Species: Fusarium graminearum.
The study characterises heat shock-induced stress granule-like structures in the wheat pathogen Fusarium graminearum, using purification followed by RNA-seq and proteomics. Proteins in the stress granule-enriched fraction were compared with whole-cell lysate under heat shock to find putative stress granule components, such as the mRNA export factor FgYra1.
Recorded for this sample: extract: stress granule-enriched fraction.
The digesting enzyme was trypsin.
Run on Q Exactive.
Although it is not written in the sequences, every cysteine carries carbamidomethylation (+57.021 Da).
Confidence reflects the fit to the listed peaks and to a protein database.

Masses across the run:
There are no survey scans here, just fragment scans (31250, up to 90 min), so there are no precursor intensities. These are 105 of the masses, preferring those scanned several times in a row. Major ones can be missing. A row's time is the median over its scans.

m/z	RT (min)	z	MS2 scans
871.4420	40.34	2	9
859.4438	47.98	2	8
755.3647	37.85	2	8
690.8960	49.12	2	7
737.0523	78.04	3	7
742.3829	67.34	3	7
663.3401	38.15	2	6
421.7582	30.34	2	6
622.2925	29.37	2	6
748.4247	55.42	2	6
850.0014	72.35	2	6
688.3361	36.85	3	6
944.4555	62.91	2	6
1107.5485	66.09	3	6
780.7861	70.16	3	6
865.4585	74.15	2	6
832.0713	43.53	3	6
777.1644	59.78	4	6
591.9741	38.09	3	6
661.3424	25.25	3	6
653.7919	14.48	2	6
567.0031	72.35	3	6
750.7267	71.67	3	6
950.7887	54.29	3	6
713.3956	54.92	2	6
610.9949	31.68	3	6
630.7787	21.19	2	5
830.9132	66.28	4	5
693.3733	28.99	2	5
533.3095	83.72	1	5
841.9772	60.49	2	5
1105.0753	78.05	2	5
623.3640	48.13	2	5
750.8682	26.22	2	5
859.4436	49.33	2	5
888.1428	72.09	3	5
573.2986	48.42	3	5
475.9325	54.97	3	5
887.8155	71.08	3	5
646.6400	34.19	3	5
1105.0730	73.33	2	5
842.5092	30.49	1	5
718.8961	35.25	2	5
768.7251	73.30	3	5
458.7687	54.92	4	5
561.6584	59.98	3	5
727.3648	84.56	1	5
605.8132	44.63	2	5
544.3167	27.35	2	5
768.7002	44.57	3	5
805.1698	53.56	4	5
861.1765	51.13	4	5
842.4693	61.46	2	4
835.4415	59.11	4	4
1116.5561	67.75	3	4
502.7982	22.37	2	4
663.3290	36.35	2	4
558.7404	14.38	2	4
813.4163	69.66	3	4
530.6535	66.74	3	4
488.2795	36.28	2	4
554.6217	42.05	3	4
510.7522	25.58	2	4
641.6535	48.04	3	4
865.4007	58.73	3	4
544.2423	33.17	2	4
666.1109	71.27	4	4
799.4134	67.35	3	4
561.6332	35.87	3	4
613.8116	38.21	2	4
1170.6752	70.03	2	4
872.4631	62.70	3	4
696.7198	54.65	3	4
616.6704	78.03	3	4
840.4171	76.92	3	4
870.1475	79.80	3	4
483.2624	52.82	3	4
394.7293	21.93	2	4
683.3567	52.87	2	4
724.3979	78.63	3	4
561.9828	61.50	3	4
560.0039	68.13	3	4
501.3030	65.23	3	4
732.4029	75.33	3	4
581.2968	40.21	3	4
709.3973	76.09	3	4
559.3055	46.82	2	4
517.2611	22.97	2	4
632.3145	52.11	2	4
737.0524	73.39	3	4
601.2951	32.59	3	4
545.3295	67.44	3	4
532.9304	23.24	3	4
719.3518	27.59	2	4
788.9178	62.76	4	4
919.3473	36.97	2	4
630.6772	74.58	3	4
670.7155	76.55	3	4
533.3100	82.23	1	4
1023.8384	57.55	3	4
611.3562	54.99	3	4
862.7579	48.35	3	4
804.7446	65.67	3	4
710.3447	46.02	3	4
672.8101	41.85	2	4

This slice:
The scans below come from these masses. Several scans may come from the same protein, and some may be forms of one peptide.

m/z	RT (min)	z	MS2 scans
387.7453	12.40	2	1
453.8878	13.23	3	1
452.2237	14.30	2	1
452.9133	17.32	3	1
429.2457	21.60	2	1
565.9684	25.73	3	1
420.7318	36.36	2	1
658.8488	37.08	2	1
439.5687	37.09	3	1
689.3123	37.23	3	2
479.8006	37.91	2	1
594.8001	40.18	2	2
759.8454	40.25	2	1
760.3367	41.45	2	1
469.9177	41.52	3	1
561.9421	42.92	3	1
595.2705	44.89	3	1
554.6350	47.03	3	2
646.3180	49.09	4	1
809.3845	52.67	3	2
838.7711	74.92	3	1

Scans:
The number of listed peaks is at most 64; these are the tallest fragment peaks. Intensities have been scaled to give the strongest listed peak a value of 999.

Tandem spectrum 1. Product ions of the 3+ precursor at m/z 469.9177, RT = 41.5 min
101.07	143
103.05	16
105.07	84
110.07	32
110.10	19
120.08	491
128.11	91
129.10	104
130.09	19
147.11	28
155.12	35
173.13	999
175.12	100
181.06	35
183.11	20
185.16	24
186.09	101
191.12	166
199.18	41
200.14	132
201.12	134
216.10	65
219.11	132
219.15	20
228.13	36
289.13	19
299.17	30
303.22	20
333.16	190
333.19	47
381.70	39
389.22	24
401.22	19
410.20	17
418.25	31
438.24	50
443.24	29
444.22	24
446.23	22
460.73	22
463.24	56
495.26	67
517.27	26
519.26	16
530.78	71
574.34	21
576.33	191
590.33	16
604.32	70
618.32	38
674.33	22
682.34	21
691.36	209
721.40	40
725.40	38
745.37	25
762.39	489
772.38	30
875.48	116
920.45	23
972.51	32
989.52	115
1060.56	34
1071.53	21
Match: TVFANIADICKR
Probability correct: 99%
Explained peaks:
ion	m/z
immonium F	120.08
a2	173.13
y1	175.12
b2-H2O	183.11
AN internal	186.09
FA-CO internal	191.12
NI-CO internal	200.14
b2	201.12
FA internal	219.11
NI internal	228.13
CK internal	289.13
ANI internal	299.17
y2	303.22
FAN internal	333.16
y6^2	381.70
b4-H2O	401.22
y7^2	438.24
y3	463.24
y8^2	495.26
y9^2	530.78
y4	576.33
y10^2	604.32
y5-NH3	674.33
y5	691.36
y6-NH3	745.37
y6	762.39
y7	875.48
y8-NH3	972.51
y8	989.52
y9	1060.56
Likely interfering peptide: KFEGGVIIITHSAEFTK (4+), giving y1 147.11, b5 519.26, b6 618.32, y6 682.34, y8 920.45

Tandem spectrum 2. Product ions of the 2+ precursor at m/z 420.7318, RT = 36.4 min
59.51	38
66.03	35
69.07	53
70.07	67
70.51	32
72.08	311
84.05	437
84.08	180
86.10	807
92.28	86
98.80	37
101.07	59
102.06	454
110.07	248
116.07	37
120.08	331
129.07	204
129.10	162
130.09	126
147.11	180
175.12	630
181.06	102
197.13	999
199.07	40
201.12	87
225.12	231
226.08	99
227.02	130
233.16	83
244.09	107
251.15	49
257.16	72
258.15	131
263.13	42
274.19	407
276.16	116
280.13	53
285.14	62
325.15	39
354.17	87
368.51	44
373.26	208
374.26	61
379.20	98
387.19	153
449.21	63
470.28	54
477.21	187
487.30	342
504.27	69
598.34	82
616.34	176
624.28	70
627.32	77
Match: [Gln->pyro-Glu]-QIENVVR
Probability correct: 99%
Explained peaks:
ion	m/z
immonium V	72.08
a1	84.05
immonium L/I	86.10
immonium Q	101.07
immonium E	102.06
y1	175.12
a2	197.13
b2	225.12
EN-H2O internal	226.08
EN internal	244.09
y2-NH3	257.16
y2	274.19
b3	354.17
y3	373.26
y4-NH3	470.28
y4	487.30
y5-H2O	598.34
y5	616.34

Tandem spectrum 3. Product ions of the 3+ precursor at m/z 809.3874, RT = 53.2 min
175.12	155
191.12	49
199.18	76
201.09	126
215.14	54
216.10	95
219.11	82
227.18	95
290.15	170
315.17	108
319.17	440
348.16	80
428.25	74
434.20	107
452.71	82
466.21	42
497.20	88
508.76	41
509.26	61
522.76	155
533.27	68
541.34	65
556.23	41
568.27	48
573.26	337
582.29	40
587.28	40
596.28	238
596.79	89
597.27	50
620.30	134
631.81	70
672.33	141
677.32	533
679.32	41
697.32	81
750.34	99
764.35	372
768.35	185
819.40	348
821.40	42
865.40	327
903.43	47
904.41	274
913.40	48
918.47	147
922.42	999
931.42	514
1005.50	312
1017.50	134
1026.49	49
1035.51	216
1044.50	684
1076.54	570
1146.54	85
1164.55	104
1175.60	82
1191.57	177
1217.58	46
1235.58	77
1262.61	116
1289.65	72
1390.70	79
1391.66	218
Match: TEEHVTAYLFAELGTSGSVDGSR
Probability correct: 99%
Explained peaks:
ion	m/z
y1	175.12
FA-CO internal	191.12
AE internal	201.09
FA internal	219.11
y3	319.17
FAE internal	348.16
y4	434.20
y10-H2O^2	452.71
b8^2	466.21
b4	497.20
y11-H2O^2	509.26
b9^2	522.76
y5	533.27
b10-H2O^2	587.28
y6	620.30
b11^2	631.81
y7	677.32
b6	697.32
b7-H2O	750.34
y8	764.35
b7	768.35
y16-NH3^2	821.40
y9	865.40
a8	903.43
y10-H2O	904.41
b8-H2O	913.40
y10	922.42
b8	931.42
y11-H2O	1017.50
b9-H2O	1026.49
y11	1035.51
b9	1044.50
y12-H2O	1146.54
y12	1164.55
b10	1191.57
y13-H2O	1217.58
y13	1235.58
b11	1262.61
b12	1391.66
Likely interfering peptide: ILTNVASVFVPADDR (2+), giving b2 227.18, y2 290.15, b5 541.34, y5 573.26, y6 672.33, y7 819.40, y8 918.47, y9 1005.50, y10 1076.54, y11 1175.60, y12 1289.65, y13 1390.70

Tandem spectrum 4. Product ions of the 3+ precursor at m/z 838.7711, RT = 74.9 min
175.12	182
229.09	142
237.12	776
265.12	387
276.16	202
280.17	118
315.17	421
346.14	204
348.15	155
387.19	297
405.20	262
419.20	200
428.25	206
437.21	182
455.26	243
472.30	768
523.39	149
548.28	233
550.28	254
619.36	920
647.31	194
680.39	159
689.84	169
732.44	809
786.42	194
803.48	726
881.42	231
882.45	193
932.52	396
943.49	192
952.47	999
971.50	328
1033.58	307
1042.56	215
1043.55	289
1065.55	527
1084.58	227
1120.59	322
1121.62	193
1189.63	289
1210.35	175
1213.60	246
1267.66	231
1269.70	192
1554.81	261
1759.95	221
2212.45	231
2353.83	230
Match: ISNLINCGVYLFSTEAIFPSIR
Probability correct: 99%
Explained peaks:
ion	m/z
y1	175.12
b3	315.17
b4	428.25
y4-NH3	455.26
y4	472.30
y5	619.36
y6	732.44
y7	803.48
y8	932.52
b9	971.50
y9	1033.58
y10	1120.59
y11	1267.66

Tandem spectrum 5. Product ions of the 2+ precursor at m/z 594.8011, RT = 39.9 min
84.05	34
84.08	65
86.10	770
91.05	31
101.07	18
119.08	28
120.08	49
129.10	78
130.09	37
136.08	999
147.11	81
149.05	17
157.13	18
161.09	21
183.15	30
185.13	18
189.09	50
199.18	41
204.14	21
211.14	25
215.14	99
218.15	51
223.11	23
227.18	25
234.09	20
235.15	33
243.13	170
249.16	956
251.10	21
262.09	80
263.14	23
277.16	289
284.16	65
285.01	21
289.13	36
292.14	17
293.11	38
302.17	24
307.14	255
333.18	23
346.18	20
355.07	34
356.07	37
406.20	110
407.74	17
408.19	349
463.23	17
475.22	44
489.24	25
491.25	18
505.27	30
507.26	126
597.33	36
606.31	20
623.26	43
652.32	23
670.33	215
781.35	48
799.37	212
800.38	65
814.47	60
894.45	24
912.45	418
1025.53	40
Match: YIIEYVTCK
Probability correct: 99%
Explained peaks:
ion	m/z
immonium E-H2O	84.05
immonium K-NH3	84.08
immonium L/I	86.10
y1-H2O	129.10
y1-NH3	130.09
immonium Y	136.08
y1	147.11
II-CO internal	199.18
IE-CO internal	215.14
II internal	227.18
TC-CO internal	234.09
YV-CO internal	235.15
IE internal	243.13
a2	249.16
TC internal	262.09
YV internal	263.14
b2	277.16
y2-H2O	289.13
EY internal	293.11
y2	307.14
IEY internal	406.20
y3	408.19
IEYV internal	505.27
y4	507.26
y5-H2O	652.32
y5	670.33
y6-H2O	781.35
y6	799.37
y7-H2O	894.45
y7	912.45
y8	1025.53

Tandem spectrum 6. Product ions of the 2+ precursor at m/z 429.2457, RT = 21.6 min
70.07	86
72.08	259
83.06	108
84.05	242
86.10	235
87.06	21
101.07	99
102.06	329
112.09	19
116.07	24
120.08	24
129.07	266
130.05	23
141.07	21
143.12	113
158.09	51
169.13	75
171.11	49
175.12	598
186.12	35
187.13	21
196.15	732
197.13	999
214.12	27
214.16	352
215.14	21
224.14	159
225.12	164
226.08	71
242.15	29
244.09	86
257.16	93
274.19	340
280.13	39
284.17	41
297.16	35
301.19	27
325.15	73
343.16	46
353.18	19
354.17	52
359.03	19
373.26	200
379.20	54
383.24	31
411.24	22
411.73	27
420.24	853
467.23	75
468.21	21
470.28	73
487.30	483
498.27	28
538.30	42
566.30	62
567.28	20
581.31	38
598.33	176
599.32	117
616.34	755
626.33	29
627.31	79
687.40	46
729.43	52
Relative to scan 2, the neutral mass is about 17.03 Da heavier. Recurring here: that scan's y1, y2, y3, y4 and y5. Moved by the same mass: that scan's b2 to 242.15.
Match: QIENVVR
Probability correct: 99%
Explained peaks:
ion	m/z
immonium V	72.08
immonium E-H2O	84.05
immonium L/I	86.10
immonium N	87.06
a1	101.07
immonium E	102.06
immonium R-NH3	112.09
y1-NH3	158.09
y1	175.12
NV-CO internal	186.12
NV internal	214.12
a2	214.16
b2-H2O	224.14
b2-NH3	225.12
EN-H2O internal	226.08
b2	242.15
EN internal	244.09
y2-NH3	257.16
y2	274.19
ENV-H2O internal	325.15
ENV internal	343.16
b3-H2O	353.18
b3-NH3	354.17
y3	373.26
prec-H2O^2	420.24
b4-H2O	467.23
b4-NH3	468.21
y4-NH3	470.28
y4	487.30
b5-H2O	566.30
b5-NH3	567.28
y5-H2O	598.33
y5-NH3	599.32
y5	616.34
y6	729.43

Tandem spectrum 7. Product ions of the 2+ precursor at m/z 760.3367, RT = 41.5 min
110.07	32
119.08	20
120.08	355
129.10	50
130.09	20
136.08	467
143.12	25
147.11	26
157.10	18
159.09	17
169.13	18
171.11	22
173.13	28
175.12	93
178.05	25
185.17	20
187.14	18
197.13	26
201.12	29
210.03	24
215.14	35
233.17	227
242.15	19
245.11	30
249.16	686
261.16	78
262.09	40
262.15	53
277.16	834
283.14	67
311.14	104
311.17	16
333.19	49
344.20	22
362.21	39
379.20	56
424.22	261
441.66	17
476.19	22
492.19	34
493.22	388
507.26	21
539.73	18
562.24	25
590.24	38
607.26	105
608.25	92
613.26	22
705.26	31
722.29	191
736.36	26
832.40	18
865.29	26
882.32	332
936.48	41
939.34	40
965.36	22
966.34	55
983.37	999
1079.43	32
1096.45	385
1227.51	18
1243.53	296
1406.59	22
Match: LYFITCNN[Deamidated]CASR
Probability correct: 80%
Next best: LYFITCN[Deamidated]NCASR (20%)
Too few site-determining ions to place the modification firmly.
Explained peaks (first sequence):
ion	m/z
immonium F	120.08
immonium Y	136.08
y1	175.12
IT-CO internal	187.14
IT-H2O internal	197.13
IT internal	215.14
FI-CO internal	233.17
a2	249.16
FI internal	261.16
TC internal	262.09
y2	262.15
b2	277.16
YF-CO internal	283.14
YF internal	311.14
y3	333.19
FIT-H2O internal	344.20
FIT internal	362.21
b3	424.22
y7^2	441.66
y4-NH3	476.19
y8^2	492.19
y4	493.22
y9-H2O^2	539.73
y5-H2O	590.24
y5	608.25
y10-H2O^2	613.26
y6-NH3	705.26
y6	722.29
y7-NH3	865.29
y7	882.32
y8-H2O	965.36
y8-NH3	966.34
y8	983.37
y9-NH3	1079.43
y9	1096.45
y10	1243.53
y11	1406.59

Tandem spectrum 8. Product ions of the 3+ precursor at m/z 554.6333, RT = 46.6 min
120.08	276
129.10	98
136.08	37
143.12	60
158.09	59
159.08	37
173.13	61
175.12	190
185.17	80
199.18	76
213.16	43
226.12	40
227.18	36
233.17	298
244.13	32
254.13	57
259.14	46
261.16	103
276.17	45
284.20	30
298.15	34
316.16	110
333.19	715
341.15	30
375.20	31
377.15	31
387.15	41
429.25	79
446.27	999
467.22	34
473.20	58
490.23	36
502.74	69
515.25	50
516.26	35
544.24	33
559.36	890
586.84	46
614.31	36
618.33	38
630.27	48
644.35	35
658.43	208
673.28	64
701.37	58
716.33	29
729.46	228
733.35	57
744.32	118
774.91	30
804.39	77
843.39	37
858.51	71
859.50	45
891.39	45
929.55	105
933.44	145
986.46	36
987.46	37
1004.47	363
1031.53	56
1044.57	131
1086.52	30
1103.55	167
Match: LFNDKDAEAVILGTR
Probability correct: 99%
Explained peaks:
ion	m/z
immonium F	120.08
y1-NH3	158.09
GT internal	159.08
y1	175.12
VI-CO internal	185.17
IL-CO internal	199.18
VI internal	213.16
IL internal	227.18
a2	233.17
DK internal	244.13
y2-NH3	259.14
b2	261.16
y2	276.17
AVI internal	284.20
y3-NH3	316.16
y3	333.19
b3	375.20
FND internal	377.15
DAEA internal	387.15
y4-NH3	429.25
y4	446.27
b8^2	467.22
NDKD internal	473.20
b4	490.23
b9^2	502.74
y5	559.36
y11^2	586.84
b5	618.33
y12^2	644.35
y6	658.43
y13^2	701.37
b6-NH3	716.33
y7	729.46
b6	733.35
y14^2	774.91
b7	804.39
y8	858.51
y9	929.55
b8	933.44
b9-H2O	986.46
b9-H2O isotope	987.46
b9	1004.47
y10	1044.57
b10	1103.55

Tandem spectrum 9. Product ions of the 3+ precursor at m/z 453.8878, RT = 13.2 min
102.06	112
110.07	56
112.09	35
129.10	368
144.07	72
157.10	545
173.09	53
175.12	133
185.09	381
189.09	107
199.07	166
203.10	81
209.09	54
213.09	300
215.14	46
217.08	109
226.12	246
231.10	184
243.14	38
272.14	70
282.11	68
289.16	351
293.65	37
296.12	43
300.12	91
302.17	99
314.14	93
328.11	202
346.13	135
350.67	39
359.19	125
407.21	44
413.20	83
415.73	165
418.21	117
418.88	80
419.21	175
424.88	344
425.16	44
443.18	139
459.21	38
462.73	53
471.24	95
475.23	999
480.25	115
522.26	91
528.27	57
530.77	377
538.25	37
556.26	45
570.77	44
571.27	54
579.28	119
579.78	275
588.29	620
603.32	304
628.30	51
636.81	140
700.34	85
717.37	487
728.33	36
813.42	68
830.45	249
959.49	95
Match: SPDTELNKGENR
Probability correct: 99%
Explained peaks:
ion	m/z
immonium E	102.06
immonium R-NH3	112.09
a2	157.10
y1	175.12
b2	185.09
DT-CO internal	189.09
DT-H2O internal	199.07
TE-CO internal	203.10
PD internal	213.09
DT internal	217.08
TE internal	231.10
NK internal	243.14
y2-NH3	272.14
b3-H2O	282.11
y2	289.16
y5-NH3^2	293.65
PDT-H2O internal	296.12
b3	300.12
y5^2	302.17
PDT internal	314.14
DTE-H2O internal	328.11
DTE internal	346.13
y6-NH3^2	350.67
y6^2	359.19
y7-NH3^2	407.21
y7^2	415.73
y3	418.21
y11^3	424.88
PDTE internal	443.18
DTEL internal	459.21
b9-H2O^2	462.73
y8-H2O^2	471.24
y4	475.23
y8^2	480.25
y9-NH3^2	522.26
y9^2	530.77
PDTEL internal	556.26
y10-H2O^2	579.28
y10-NH3^2	579.78
y10^2	588.29
y5	603.32
y11-NH3^2	628.30
y11^2	636.81
y6-NH3	700.34
y6	717.37
y7-NH3	813.42
y7	830.45
y8	959.49

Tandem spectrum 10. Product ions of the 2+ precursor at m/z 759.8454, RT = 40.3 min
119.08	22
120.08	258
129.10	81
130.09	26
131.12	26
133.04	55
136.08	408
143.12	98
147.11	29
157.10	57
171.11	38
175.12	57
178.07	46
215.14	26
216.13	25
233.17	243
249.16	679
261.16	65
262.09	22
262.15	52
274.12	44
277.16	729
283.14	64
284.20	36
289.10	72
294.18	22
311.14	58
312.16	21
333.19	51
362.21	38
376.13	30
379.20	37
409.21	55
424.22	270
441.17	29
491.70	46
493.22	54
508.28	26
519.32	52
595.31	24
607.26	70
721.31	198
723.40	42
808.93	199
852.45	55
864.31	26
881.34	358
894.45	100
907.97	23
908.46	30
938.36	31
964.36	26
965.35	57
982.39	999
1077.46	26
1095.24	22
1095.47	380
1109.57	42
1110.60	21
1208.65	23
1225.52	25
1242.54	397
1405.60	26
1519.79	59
Match: LYFITCNNCASR
Probability correct: 99%
Explained peaks:
ion	m/z
immonium F	120.08
immonium C(cam)	133.04
immonium Y	136.08
y1	175.12
IT internal	215.14
FI-CO internal	233.17
a2	249.16
FI internal	261.16
TC internal	262.09
y2	262.15
b2	277.16
YF-CO internal	283.14
YF internal	311.14
y3	333.19
FIT internal	362.21
TCN internal	376.13
b3	424.22
y7^2	441.17
y8^2	491.70
y4	493.22
y5	607.26
y6	721.31
y7-NH3	864.31
y7	881.34
y8-NH3	965.35
y8	982.39
y9-H2O	1077.46
y9	1095.47
y10-NH3	1225.52
y10	1242.54
y11	1405.60
Likely interfering peptide: GIICQSPPVDVSKPYDASTLK (3+), giving y1 147.11, b2 171.11, b3 284.20, y5 519.32, y8 894.45, y11 1208.65

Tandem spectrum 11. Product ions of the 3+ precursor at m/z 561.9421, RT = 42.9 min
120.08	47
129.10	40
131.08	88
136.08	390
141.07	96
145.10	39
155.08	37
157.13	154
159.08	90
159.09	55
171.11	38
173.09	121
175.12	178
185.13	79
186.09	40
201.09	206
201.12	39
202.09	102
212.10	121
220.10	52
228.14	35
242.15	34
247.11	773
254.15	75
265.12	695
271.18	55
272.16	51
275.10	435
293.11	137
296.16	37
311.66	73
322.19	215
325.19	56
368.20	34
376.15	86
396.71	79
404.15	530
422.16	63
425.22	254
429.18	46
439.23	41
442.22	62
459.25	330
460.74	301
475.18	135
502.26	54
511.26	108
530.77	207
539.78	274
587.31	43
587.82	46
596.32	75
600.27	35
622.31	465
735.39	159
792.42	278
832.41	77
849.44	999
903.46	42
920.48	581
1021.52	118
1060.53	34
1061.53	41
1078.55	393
Match: EYEALGTAGGLYHFR
Probability correct: 99%
Explained peaks:
ion	m/z
immonium F	120.08
GT-CO internal	131.08
immonium Y	136.08
GT-H2O internal	141.07
TA-CO internal	145.10
TA-H2O internal	155.08
AL-CO internal	157.13
GT internal	159.08
LG internal	171.11
TA internal	173.09
y1	175.12
AL internal	185.13
AGG internal	186.09
EA internal	201.09
GGL internal	228.14
ALG internal	242.15
LGT-H2O internal	254.15
a2	265.12
LGT internal	272.16
b2-H2O	275.10
b2	293.11
y4^2	311.66
y2	322.19
y5^2	368.20
y6^2	396.71
b3-H2O	404.15
b3	422.16
y7^2	425.22
y3-NH3	442.22
y3	459.25
y8^2	460.74
b4-H2O	475.18
y9-H2O^2	502.26
y9^2	511.26
y10-H2O^2	530.77
y10^2	539.78
y11-H2O^2	587.31
y11-H2O^2 isotope	587.82
y11^2	596.32
y4	622.31
y5	735.39
y6	792.42
y7-NH3	832.41
y7	849.44
y8-NH3	903.46
y8	920.48
y9	1021.52
y10-H2O	1060.53
y10-H2O isotope	1061.53
y10	1078.55

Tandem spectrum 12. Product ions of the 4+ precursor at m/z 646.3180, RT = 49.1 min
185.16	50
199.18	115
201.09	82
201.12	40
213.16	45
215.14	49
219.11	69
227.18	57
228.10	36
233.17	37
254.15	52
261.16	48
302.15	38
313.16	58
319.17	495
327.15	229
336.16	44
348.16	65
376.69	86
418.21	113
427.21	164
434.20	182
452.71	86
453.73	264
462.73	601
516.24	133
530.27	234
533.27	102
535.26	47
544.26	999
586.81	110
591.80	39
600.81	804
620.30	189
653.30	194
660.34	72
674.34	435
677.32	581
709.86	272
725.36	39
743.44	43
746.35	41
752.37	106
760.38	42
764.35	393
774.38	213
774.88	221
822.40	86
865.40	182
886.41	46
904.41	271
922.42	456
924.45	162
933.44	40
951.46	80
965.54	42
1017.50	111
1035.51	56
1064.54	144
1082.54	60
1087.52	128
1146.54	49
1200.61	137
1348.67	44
Relative to scan 3, the neutral mass is about 156.10 Da heavier. The peaks in common include scan 3's y4, y5, y6, y7, y8, y9, y10 and y11. Moved by the same mass, divided by the ion's charge: that scan's b4 to 653.30 (b5 here), b7 to 924.45 (b8 here), b8 to 1087.52 (b9 here), b8^2 to 544.26 (b9^2 here), b9 to 1200.61 (b10 here).
Match: RTEEHVTAYLFAELGTSGSVDGSR
Probability correct: 99%
Explained peaks:
ion	m/z
AE internal	201.09
VT internal	201.12
FA internal	219.11
LF-CO internal	233.17
LF internal	261.16
y3-NH3	302.15
y3	319.17
b5^2	327.15
TAY internal	336.16
FAE internal	348.16
b6^2	376.69
b7-H2O^2	418.21
b7^2	427.21
y4	434.20
y10-H2O^2	452.71
b8-H2O^2	453.73
b8^2	462.73
b4	516.24
y5	533.27
b9-H2O^2	535.26
b9^2	544.26
b10-H2O^2	591.80
b10^2	600.81
y6	620.30
b5	653.30
b11^2	674.34
y7	677.32
b12^2	709.86
y8-H2O	746.35
b6	752.37
y8	764.35
b13^2	774.38
b13^2 isotope	774.88
b14-NH3^2	822.40
y9	865.40
y10-H2O	904.41
y10	922.42
b8	924.45
y11-H2O	1017.50
y11	1035.51
b9	1087.52
y12-H2O	1146.54
b10	1200.61

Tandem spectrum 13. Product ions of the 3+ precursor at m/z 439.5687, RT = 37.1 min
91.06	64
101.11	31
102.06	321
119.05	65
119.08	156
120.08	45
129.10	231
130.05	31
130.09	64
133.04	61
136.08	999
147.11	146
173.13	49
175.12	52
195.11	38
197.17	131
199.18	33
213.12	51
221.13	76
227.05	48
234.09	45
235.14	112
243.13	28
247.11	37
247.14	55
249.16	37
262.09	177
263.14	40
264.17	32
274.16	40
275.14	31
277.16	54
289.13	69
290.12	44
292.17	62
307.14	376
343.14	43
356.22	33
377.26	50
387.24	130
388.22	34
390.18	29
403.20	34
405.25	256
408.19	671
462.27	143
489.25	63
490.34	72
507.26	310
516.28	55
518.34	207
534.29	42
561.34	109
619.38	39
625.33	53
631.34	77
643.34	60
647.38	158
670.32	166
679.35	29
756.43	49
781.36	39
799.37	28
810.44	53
Compared with scan 5, the neutral mass is about 128.10 Da heavier. Shared peaks include scan 5's y1, y2, y3, y4, y5 and y6. Shifted by that mass: scan 5's b2 to 405.25 (b3 here).
Match: KYIIEYVTCK
Probability correct: 99%
Explained peaks:
ion	m/z
a1	101.11
immonium E	102.06
y1-H2O	129.10
y1-NH3	130.09
immonium C(cam)	133.04
immonium Y	136.08
y1	147.11
TC-CO internal	234.09
YV-CO internal	235.14
IE internal	243.13
YI-CO internal	249.16
TC internal	262.09
YV internal	263.14
a2	264.17
b2-H2O	274.16
b2-NH3	275.14
YI internal	277.16
y2-H2O	289.13
y2-NH3	290.12
b2	292.17
y2	307.14
IIE internal	356.22
a3	377.26
b3-H2O	387.24
b3-NH3	388.22
y3-H2O	390.18
b3	405.25
y3	408.19
y4-H2O	489.25
a4	490.34
y4	507.26
b4	518.34
a5	619.38
b5	647.38
y5	670.32
y6-H2O	781.36
y6	799.37
b6	810.44

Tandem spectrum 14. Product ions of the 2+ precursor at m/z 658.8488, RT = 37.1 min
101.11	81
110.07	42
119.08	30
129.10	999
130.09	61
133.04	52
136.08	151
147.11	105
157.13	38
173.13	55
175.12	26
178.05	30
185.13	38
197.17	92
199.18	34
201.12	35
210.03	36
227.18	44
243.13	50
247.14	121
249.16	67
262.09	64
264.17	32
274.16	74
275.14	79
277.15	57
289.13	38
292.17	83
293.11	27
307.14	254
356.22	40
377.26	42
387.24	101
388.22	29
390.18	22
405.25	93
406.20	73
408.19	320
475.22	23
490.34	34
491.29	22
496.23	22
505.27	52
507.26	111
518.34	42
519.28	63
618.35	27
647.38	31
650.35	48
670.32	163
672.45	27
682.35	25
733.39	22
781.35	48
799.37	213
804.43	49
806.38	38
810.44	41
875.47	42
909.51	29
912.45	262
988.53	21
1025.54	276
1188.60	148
The same neutral mass as scan 13, in a different charge state and at about the same time. The peaks in common include that scan's b5, b6, y1, y2, y3, y4, y5 and y6.
Match: KYIIEYVTCK
Probability correct: 99%
Explained peaks:
ion	m/z
a1	101.11
y1-H2O	129.10
y1-NH3	130.09
immonium C(cam)	133.04
immonium Y	136.08
y1	147.11
VT-CO internal	173.13
II-CO internal	199.18
VT internal	201.12
II internal	227.18
IE internal	243.13
YI-CO internal	249.16
TC internal	262.09
a2	264.17
b2-H2O	274.16
b2-NH3	275.14
YI internal	277.15
y2-H2O	289.13
b2	292.17
EY internal	293.11
y2	307.14
IIE internal	356.22
a3	377.26
b3-H2O	387.24
b3-NH3	388.22
y3-H2O	390.18
b3	405.25
IEY internal	406.20
y3	408.19
a4	490.34
IEYV internal	505.27
y4	507.26
b4	518.34
YIIE internal	519.28
b5	647.38
y5	670.32
y6-H2O	781.35
y6	799.37
b6	810.44
b7	909.51
y7	912.45
y8	1025.54
y9	1188.60

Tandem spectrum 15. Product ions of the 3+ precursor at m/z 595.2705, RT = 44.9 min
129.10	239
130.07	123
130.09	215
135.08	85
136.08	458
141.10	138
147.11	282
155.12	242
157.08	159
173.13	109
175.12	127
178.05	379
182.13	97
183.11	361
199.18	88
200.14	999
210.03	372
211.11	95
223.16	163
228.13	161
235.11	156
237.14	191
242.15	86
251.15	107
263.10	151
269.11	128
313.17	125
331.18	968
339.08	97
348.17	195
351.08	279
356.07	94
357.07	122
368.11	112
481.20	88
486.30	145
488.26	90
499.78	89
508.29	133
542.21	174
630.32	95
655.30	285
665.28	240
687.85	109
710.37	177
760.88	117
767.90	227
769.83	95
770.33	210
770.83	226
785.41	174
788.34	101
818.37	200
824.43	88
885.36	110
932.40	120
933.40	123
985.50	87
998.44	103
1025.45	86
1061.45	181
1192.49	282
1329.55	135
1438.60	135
Match: no peptide assigned

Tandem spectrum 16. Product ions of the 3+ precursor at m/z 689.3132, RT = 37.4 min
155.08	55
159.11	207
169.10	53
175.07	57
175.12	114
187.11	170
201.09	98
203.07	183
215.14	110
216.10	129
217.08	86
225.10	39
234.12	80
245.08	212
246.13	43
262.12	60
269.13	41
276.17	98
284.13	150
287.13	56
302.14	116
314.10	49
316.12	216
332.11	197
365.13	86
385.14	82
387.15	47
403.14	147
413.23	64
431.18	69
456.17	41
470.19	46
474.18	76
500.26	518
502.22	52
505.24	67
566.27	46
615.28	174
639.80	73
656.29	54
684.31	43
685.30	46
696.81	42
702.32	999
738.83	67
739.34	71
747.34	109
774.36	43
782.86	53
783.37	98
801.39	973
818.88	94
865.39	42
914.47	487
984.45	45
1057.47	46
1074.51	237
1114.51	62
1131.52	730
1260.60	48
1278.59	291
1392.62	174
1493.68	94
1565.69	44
Match: VSDEAATNFGCIVSDSHTR
Probability correct: 99%
Explained peaks:
ion	m/z
a2	159.11
b2-H2O	169.10
SD-CO internal	175.07
y1	175.12
b2	187.11
EA internal	201.09
SD internal	203.07
TN internal	216.10
DE-CO internal	217.08
SH internal	225.10
NF-CO internal	234.12
DE internal	245.08
NF internal	262.12
ATN-H2O internal	269.13
y2	276.17
b3-H2O	284.13
ATN internal	287.13
b3	302.14
SDE-H2O internal	314.10
DEA internal	316.12
SDE internal	332.11
FGC internal	365.13
DEAA internal	387.15
SDEA internal	403.14
y3	413.23
b4	431.18
y4	500.26
b5	502.22
y10^2	566.27
y5	615.28
y11^2	639.80
b7-H2O	656.29
y6-H2O	684.31
y6-NH3	685.30
y12^2	696.81
y6	702.32
y13-NH3^2	738.83
y13^2	747.34
y14-NH3^2	774.36
y14^2	782.86
y7-H2O	783.37
y7	801.39
y8	914.47
y9-NH3	1057.47
y9	1074.51
y10-NH3	1114.51
y10	1131.52
y11-H2O	1260.60
y11	1278.59
y12	1392.62
y13	1493.68

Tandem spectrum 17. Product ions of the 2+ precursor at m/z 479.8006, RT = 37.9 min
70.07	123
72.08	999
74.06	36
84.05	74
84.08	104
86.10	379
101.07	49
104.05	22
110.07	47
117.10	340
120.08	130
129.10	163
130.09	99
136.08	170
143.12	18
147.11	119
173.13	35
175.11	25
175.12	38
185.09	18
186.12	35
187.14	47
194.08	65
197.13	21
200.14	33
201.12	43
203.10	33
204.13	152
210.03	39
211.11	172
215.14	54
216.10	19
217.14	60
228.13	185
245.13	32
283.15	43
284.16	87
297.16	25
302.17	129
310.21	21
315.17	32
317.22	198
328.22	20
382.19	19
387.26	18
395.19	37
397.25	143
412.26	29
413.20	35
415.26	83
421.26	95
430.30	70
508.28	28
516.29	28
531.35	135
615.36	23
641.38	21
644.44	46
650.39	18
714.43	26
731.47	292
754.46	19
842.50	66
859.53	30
Match: VQSITILGK
Probability correct: 99%
Explained peaks:
ion	m/z
immonium V	72.08
immonium T	74.06
immonium Q-NH3	84.05
immonium K-NH3	84.08
immonium L/I	86.10
immonium Q	101.07
y1-H2O	129.10
y1-NH3	130.09
y1	147.11
SI-CO internal	173.13
y2-H2O	186.12
IT-CO internal	187.14
IT-H2O internal	197.13
a2	200.14
SI internal	201.12
y2	204.13
b2-NH3	211.11
IT internal	215.14
QS internal	216.10
b2	228.13
SIT-H2O internal	284.16
b3-H2O	297.16
SIT internal	302.17
ITI-H2O internal	310.21
b3	315.17
y3	317.22
ITI internal	328.22
SITI internal	415.26
y8-H2O^2	421.26
y4	430.30
y5	531.35
y6	644.44
y7	731.47
y8-NH3	842.50
y8	859.53

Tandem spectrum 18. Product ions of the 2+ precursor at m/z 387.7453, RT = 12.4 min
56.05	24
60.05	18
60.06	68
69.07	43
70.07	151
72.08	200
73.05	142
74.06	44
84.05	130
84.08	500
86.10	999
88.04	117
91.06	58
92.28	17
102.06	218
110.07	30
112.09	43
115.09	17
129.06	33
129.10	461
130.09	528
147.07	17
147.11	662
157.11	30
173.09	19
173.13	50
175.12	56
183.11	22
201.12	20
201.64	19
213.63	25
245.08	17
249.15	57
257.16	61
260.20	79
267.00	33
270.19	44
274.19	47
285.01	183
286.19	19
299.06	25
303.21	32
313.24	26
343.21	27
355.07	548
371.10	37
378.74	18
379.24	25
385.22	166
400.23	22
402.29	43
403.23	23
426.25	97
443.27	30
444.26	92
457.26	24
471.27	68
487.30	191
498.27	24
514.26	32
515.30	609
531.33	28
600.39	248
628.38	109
Match: RSVTAIK
Probability correct: 98%
Explained peaks:
ion	m/z
immonium S	60.05
immonium V	72.08
immonium T	74.06
immonium K-NH3	84.08
immonium L/I	86.10
immonium R-NH3	112.09
y1-H2O	129.10
y1-NH3	130.09
y1	147.11
TA internal	173.09
VT-CO internal	173.13
VT-H2O internal	183.11
VT internal	201.12
b4-H2O^2	213.63
b5-H2O^2	249.15
y2	260.20
b3	343.21
prec-H2O^2	378.74
prec-NH3^2	379.24
b4-H2O	426.25
b4	444.26
a5	487.30
b5-NH3	498.27
b5	515.30
a6	600.39
b6	628.38
Likely interfering peptide: RLDEDEVRK (3+), giving b2 270.19, y2 303.21, b3 385.22, y3 402.29, b4 514.26, y4 531.33

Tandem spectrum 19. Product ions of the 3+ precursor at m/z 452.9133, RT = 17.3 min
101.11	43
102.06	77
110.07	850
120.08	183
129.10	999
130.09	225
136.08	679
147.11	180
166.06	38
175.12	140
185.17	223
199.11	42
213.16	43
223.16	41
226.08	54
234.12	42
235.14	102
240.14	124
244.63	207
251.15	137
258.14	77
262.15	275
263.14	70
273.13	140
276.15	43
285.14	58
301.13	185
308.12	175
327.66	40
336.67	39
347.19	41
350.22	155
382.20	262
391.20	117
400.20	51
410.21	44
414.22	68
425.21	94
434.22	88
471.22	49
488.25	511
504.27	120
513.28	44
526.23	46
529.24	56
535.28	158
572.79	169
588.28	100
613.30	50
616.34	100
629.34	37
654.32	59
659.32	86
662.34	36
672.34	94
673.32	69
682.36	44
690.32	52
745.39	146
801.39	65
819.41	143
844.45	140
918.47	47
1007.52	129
Match: VLHYVEKPESR
Probability correct: 99%
Explained peaks:
ion	m/z
immonium K	101.11
immonium E	102.06
immonium H	110.07
immonium Y	136.08
y1	175.12
a2	185.17
b2	213.16
LH-CO internal	223.16
EK-H2O internal	240.14
y4^2	244.63
LH internal	251.15
EK internal	258.14
y2	262.15
HY-CO internal	273.13
HY internal	301.13
b3	350.22
y9^3	382.20
y3	391.20
HYV internal	400.20
y7-NH3^2	414.22
y4-NH3	471.22
y4	488.25
y8^2	504.27
b4	513.28
HYVE internal	529.24
y9^2	572.79
y5	616.34
y10^2	629.34
y6	745.39
y7	844.45
y8	1007.52

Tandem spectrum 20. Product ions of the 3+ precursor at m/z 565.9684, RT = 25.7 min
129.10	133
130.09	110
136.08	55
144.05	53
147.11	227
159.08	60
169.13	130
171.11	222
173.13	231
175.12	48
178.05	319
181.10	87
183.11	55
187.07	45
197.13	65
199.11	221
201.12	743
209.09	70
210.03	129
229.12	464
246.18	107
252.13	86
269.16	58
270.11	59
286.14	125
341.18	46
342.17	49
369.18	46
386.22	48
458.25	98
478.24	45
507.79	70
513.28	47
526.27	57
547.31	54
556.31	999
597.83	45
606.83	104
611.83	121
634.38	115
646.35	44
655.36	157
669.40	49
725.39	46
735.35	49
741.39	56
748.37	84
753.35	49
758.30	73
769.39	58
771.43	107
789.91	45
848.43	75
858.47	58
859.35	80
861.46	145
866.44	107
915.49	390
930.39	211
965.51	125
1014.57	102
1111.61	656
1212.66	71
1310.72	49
Match: VEGTPTPVGSHSTSIVK
Probability correct: 99%
Explained peaks:
ion	m/z
y1-H2O	129.10
y1-NH3	130.09
y1	147.11
GT internal	159.08
PV-CO internal	169.13
TP-CO internal	171.11
TP-H2O internal	181.10
EG internal	187.07
PV internal	197.13
TP internal	199.11
a2	201.12
b2	229.12
y2	246.18
b3	286.14
PVGS internal	341.18
b4-H2O	369.18
y7^2	386.22
y9^2	458.25
PVGSH internal	478.24
y10^2	507.79
y11-H2O^2	547.31
y11^2	556.31
y12-H2O^2	597.83
y12^2	606.83
y6	634.38
y13-H2O^2	646.35
y13^2	655.36
y15-H2O^2	725.39
y7	771.43
y16-H2O^2	789.91
y8	858.47
y9	915.49
y10	1014.57
y11	1111.61
y12	1212.66

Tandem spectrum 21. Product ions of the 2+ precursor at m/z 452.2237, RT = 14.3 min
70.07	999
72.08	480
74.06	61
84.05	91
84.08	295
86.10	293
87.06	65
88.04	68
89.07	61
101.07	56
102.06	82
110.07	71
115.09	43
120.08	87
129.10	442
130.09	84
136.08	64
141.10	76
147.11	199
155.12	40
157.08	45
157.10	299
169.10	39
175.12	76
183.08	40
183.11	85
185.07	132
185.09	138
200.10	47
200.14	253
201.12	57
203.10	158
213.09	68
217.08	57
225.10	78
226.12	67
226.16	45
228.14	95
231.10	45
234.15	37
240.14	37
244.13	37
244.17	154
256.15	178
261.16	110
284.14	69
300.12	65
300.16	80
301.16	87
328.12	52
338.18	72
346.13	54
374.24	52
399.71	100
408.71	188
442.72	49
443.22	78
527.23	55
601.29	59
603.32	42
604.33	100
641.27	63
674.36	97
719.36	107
Compared with scan 9, the neutral mass is about 456.21 Da lighter. Recurring here: scan 9's b2 and b3. Moved by the same mass, divided by the ion's charge: that scan's y5 to 147.11 (y1 here), y6 to 261.16 (y2 here), y7 to 374.24 (y3 here), y11^2 to 408.71 (y7^2 here).
Match: SPDTELNK
Probability correct: 99%
Explained peaks:
ion	m/z
immonium P	70.07
immonium T	74.06
immonium E-H2O	84.05
immonium K-NH3	84.08
immonium L/I	86.10
immonium N	87.06
immonium D	88.04
immonium E	102.06
y1-H2O	129.10
y1-NH3	130.09
y1	147.11
a2	157.10
b2	185.09
y2-NH3	244.13
y2	261.16
b3	300.12
DTE-H2O internal	328.12
DTE internal	346.13
y3	374.24
y7-H2O^2	399.71
y7^2	408.71
prec-H2O^2	443.22
y5	604.33
y6	719.36

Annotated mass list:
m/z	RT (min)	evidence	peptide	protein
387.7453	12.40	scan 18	RSVTAIK	Translation initiation factor IF2/IF5 domain-containing protein (A0A2H3GNT0)
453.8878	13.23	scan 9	SPDTELNKGENR	Translation initiation factor IF2/IF5 domain-containing protein (A0A2H3GNT0)
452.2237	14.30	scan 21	SPDTELNK	Translation initiation factor IF2/IF5 domain-containing protein (A0A2H3GNT0)
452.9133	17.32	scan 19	VLHYVEKPESR	Mannose-1-phosphate guanyltransferase (A0A2H3HLG2)
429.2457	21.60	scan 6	QIENVVR	Translation initiation factor IF2/IF5 domain-containing protein (A0A2H3GNT0)
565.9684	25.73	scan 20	VEGTPTPVGSHSTSIVK	Mannose-1-phosphate guanyltransferase (A0A2H3HLG2)
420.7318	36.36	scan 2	[Gln->pyro-Glu]-QIENVVR	Translation initiation factor IF2/IF5 domain-containing protein (A0A2H3GNT0)
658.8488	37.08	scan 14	KYIIEYVTCK	Translation initiation factor IF2/IF5 domain-containing protein (A0A2H3GNT0)
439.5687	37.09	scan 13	KYIIEYVTCK	Translation initiation factor IF2/IF5 domain-containing protein (A0A2H3GNT0)
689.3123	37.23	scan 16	VSDEAATNFGCIVSDSHTR	Mannose-1-phosphate guanyltransferase (A0A2H3HLG2)
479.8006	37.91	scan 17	VQSITILGK	Mannose-1-phosphate guanyltransferase (A0A2H3HLG2)
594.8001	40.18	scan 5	YIIEYVTCK	Translation initiation factor IF2/IF5 domain-containing protein (A0A2H3GNT0)
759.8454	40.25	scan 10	LYFITCNNCASR	Translation initiation factor IF2/IF5 domain-containing protein (A0A2H3GNT0)
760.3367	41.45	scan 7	LYFITCNN[Deamidated]CASR (site uncertain)	Translation initiation factor IF2/IF5 domain-containing protein (A0A2H3GNT0)
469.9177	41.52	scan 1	TVFANIADICKR	Translation initiation factor IF2/IF5 domain-containing protein (A0A2H3GNT0)
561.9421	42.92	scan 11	EYEALGTAGGLYHFR	Mannose-1-phosphate guanyltransferase (A0A2H3HLG2)
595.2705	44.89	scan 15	no label	-
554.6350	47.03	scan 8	LFNDKDAEAVILGTR	Mannose-1-phosphate guanyltransferase (A0A2H3HLG2)
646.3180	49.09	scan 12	RTEEHVTAYLFAELGTSGSVDGSR	Translation initiation factor IF2/IF5 domain-containing protein (A0A2H3GNT0)
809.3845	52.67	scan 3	TEEHVTAYLFAELGTSGSVDGSR	Translation initiation factor IF2/IF5 domain-containing protein (A0A2H3GNT0)
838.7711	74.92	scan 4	ISNLINCGVYLFSTEAIFPSIR	Mannose-1-phosphate guanyltransferase (A0A2H3HLG2)

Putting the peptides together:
- Scans 1, 2, 3, 5, 6, 7, 9, 10, 12, 13, 14, 18 and 21: 10 peptides of Translation initiation factor IF2/IF5 domain-containing protein (FUG_LOCUS179050, A0A2H3GNT0, Gibberella zeae). These scans cover residues 218-229, 232-255, 267-283 and 287-317 of its 332 residues.
- Scans 4, 8, 11, 16, 17, 19 and 20: 7 peptides of Mannose-1-phosphate guanyltransferase (FUG_LOCUS541787, A0A2H3HLG2, Gibberella zeae). These scans cover residues 103-117, 147-180, 182-214, 388-404 and 409-417 of its 448 residues.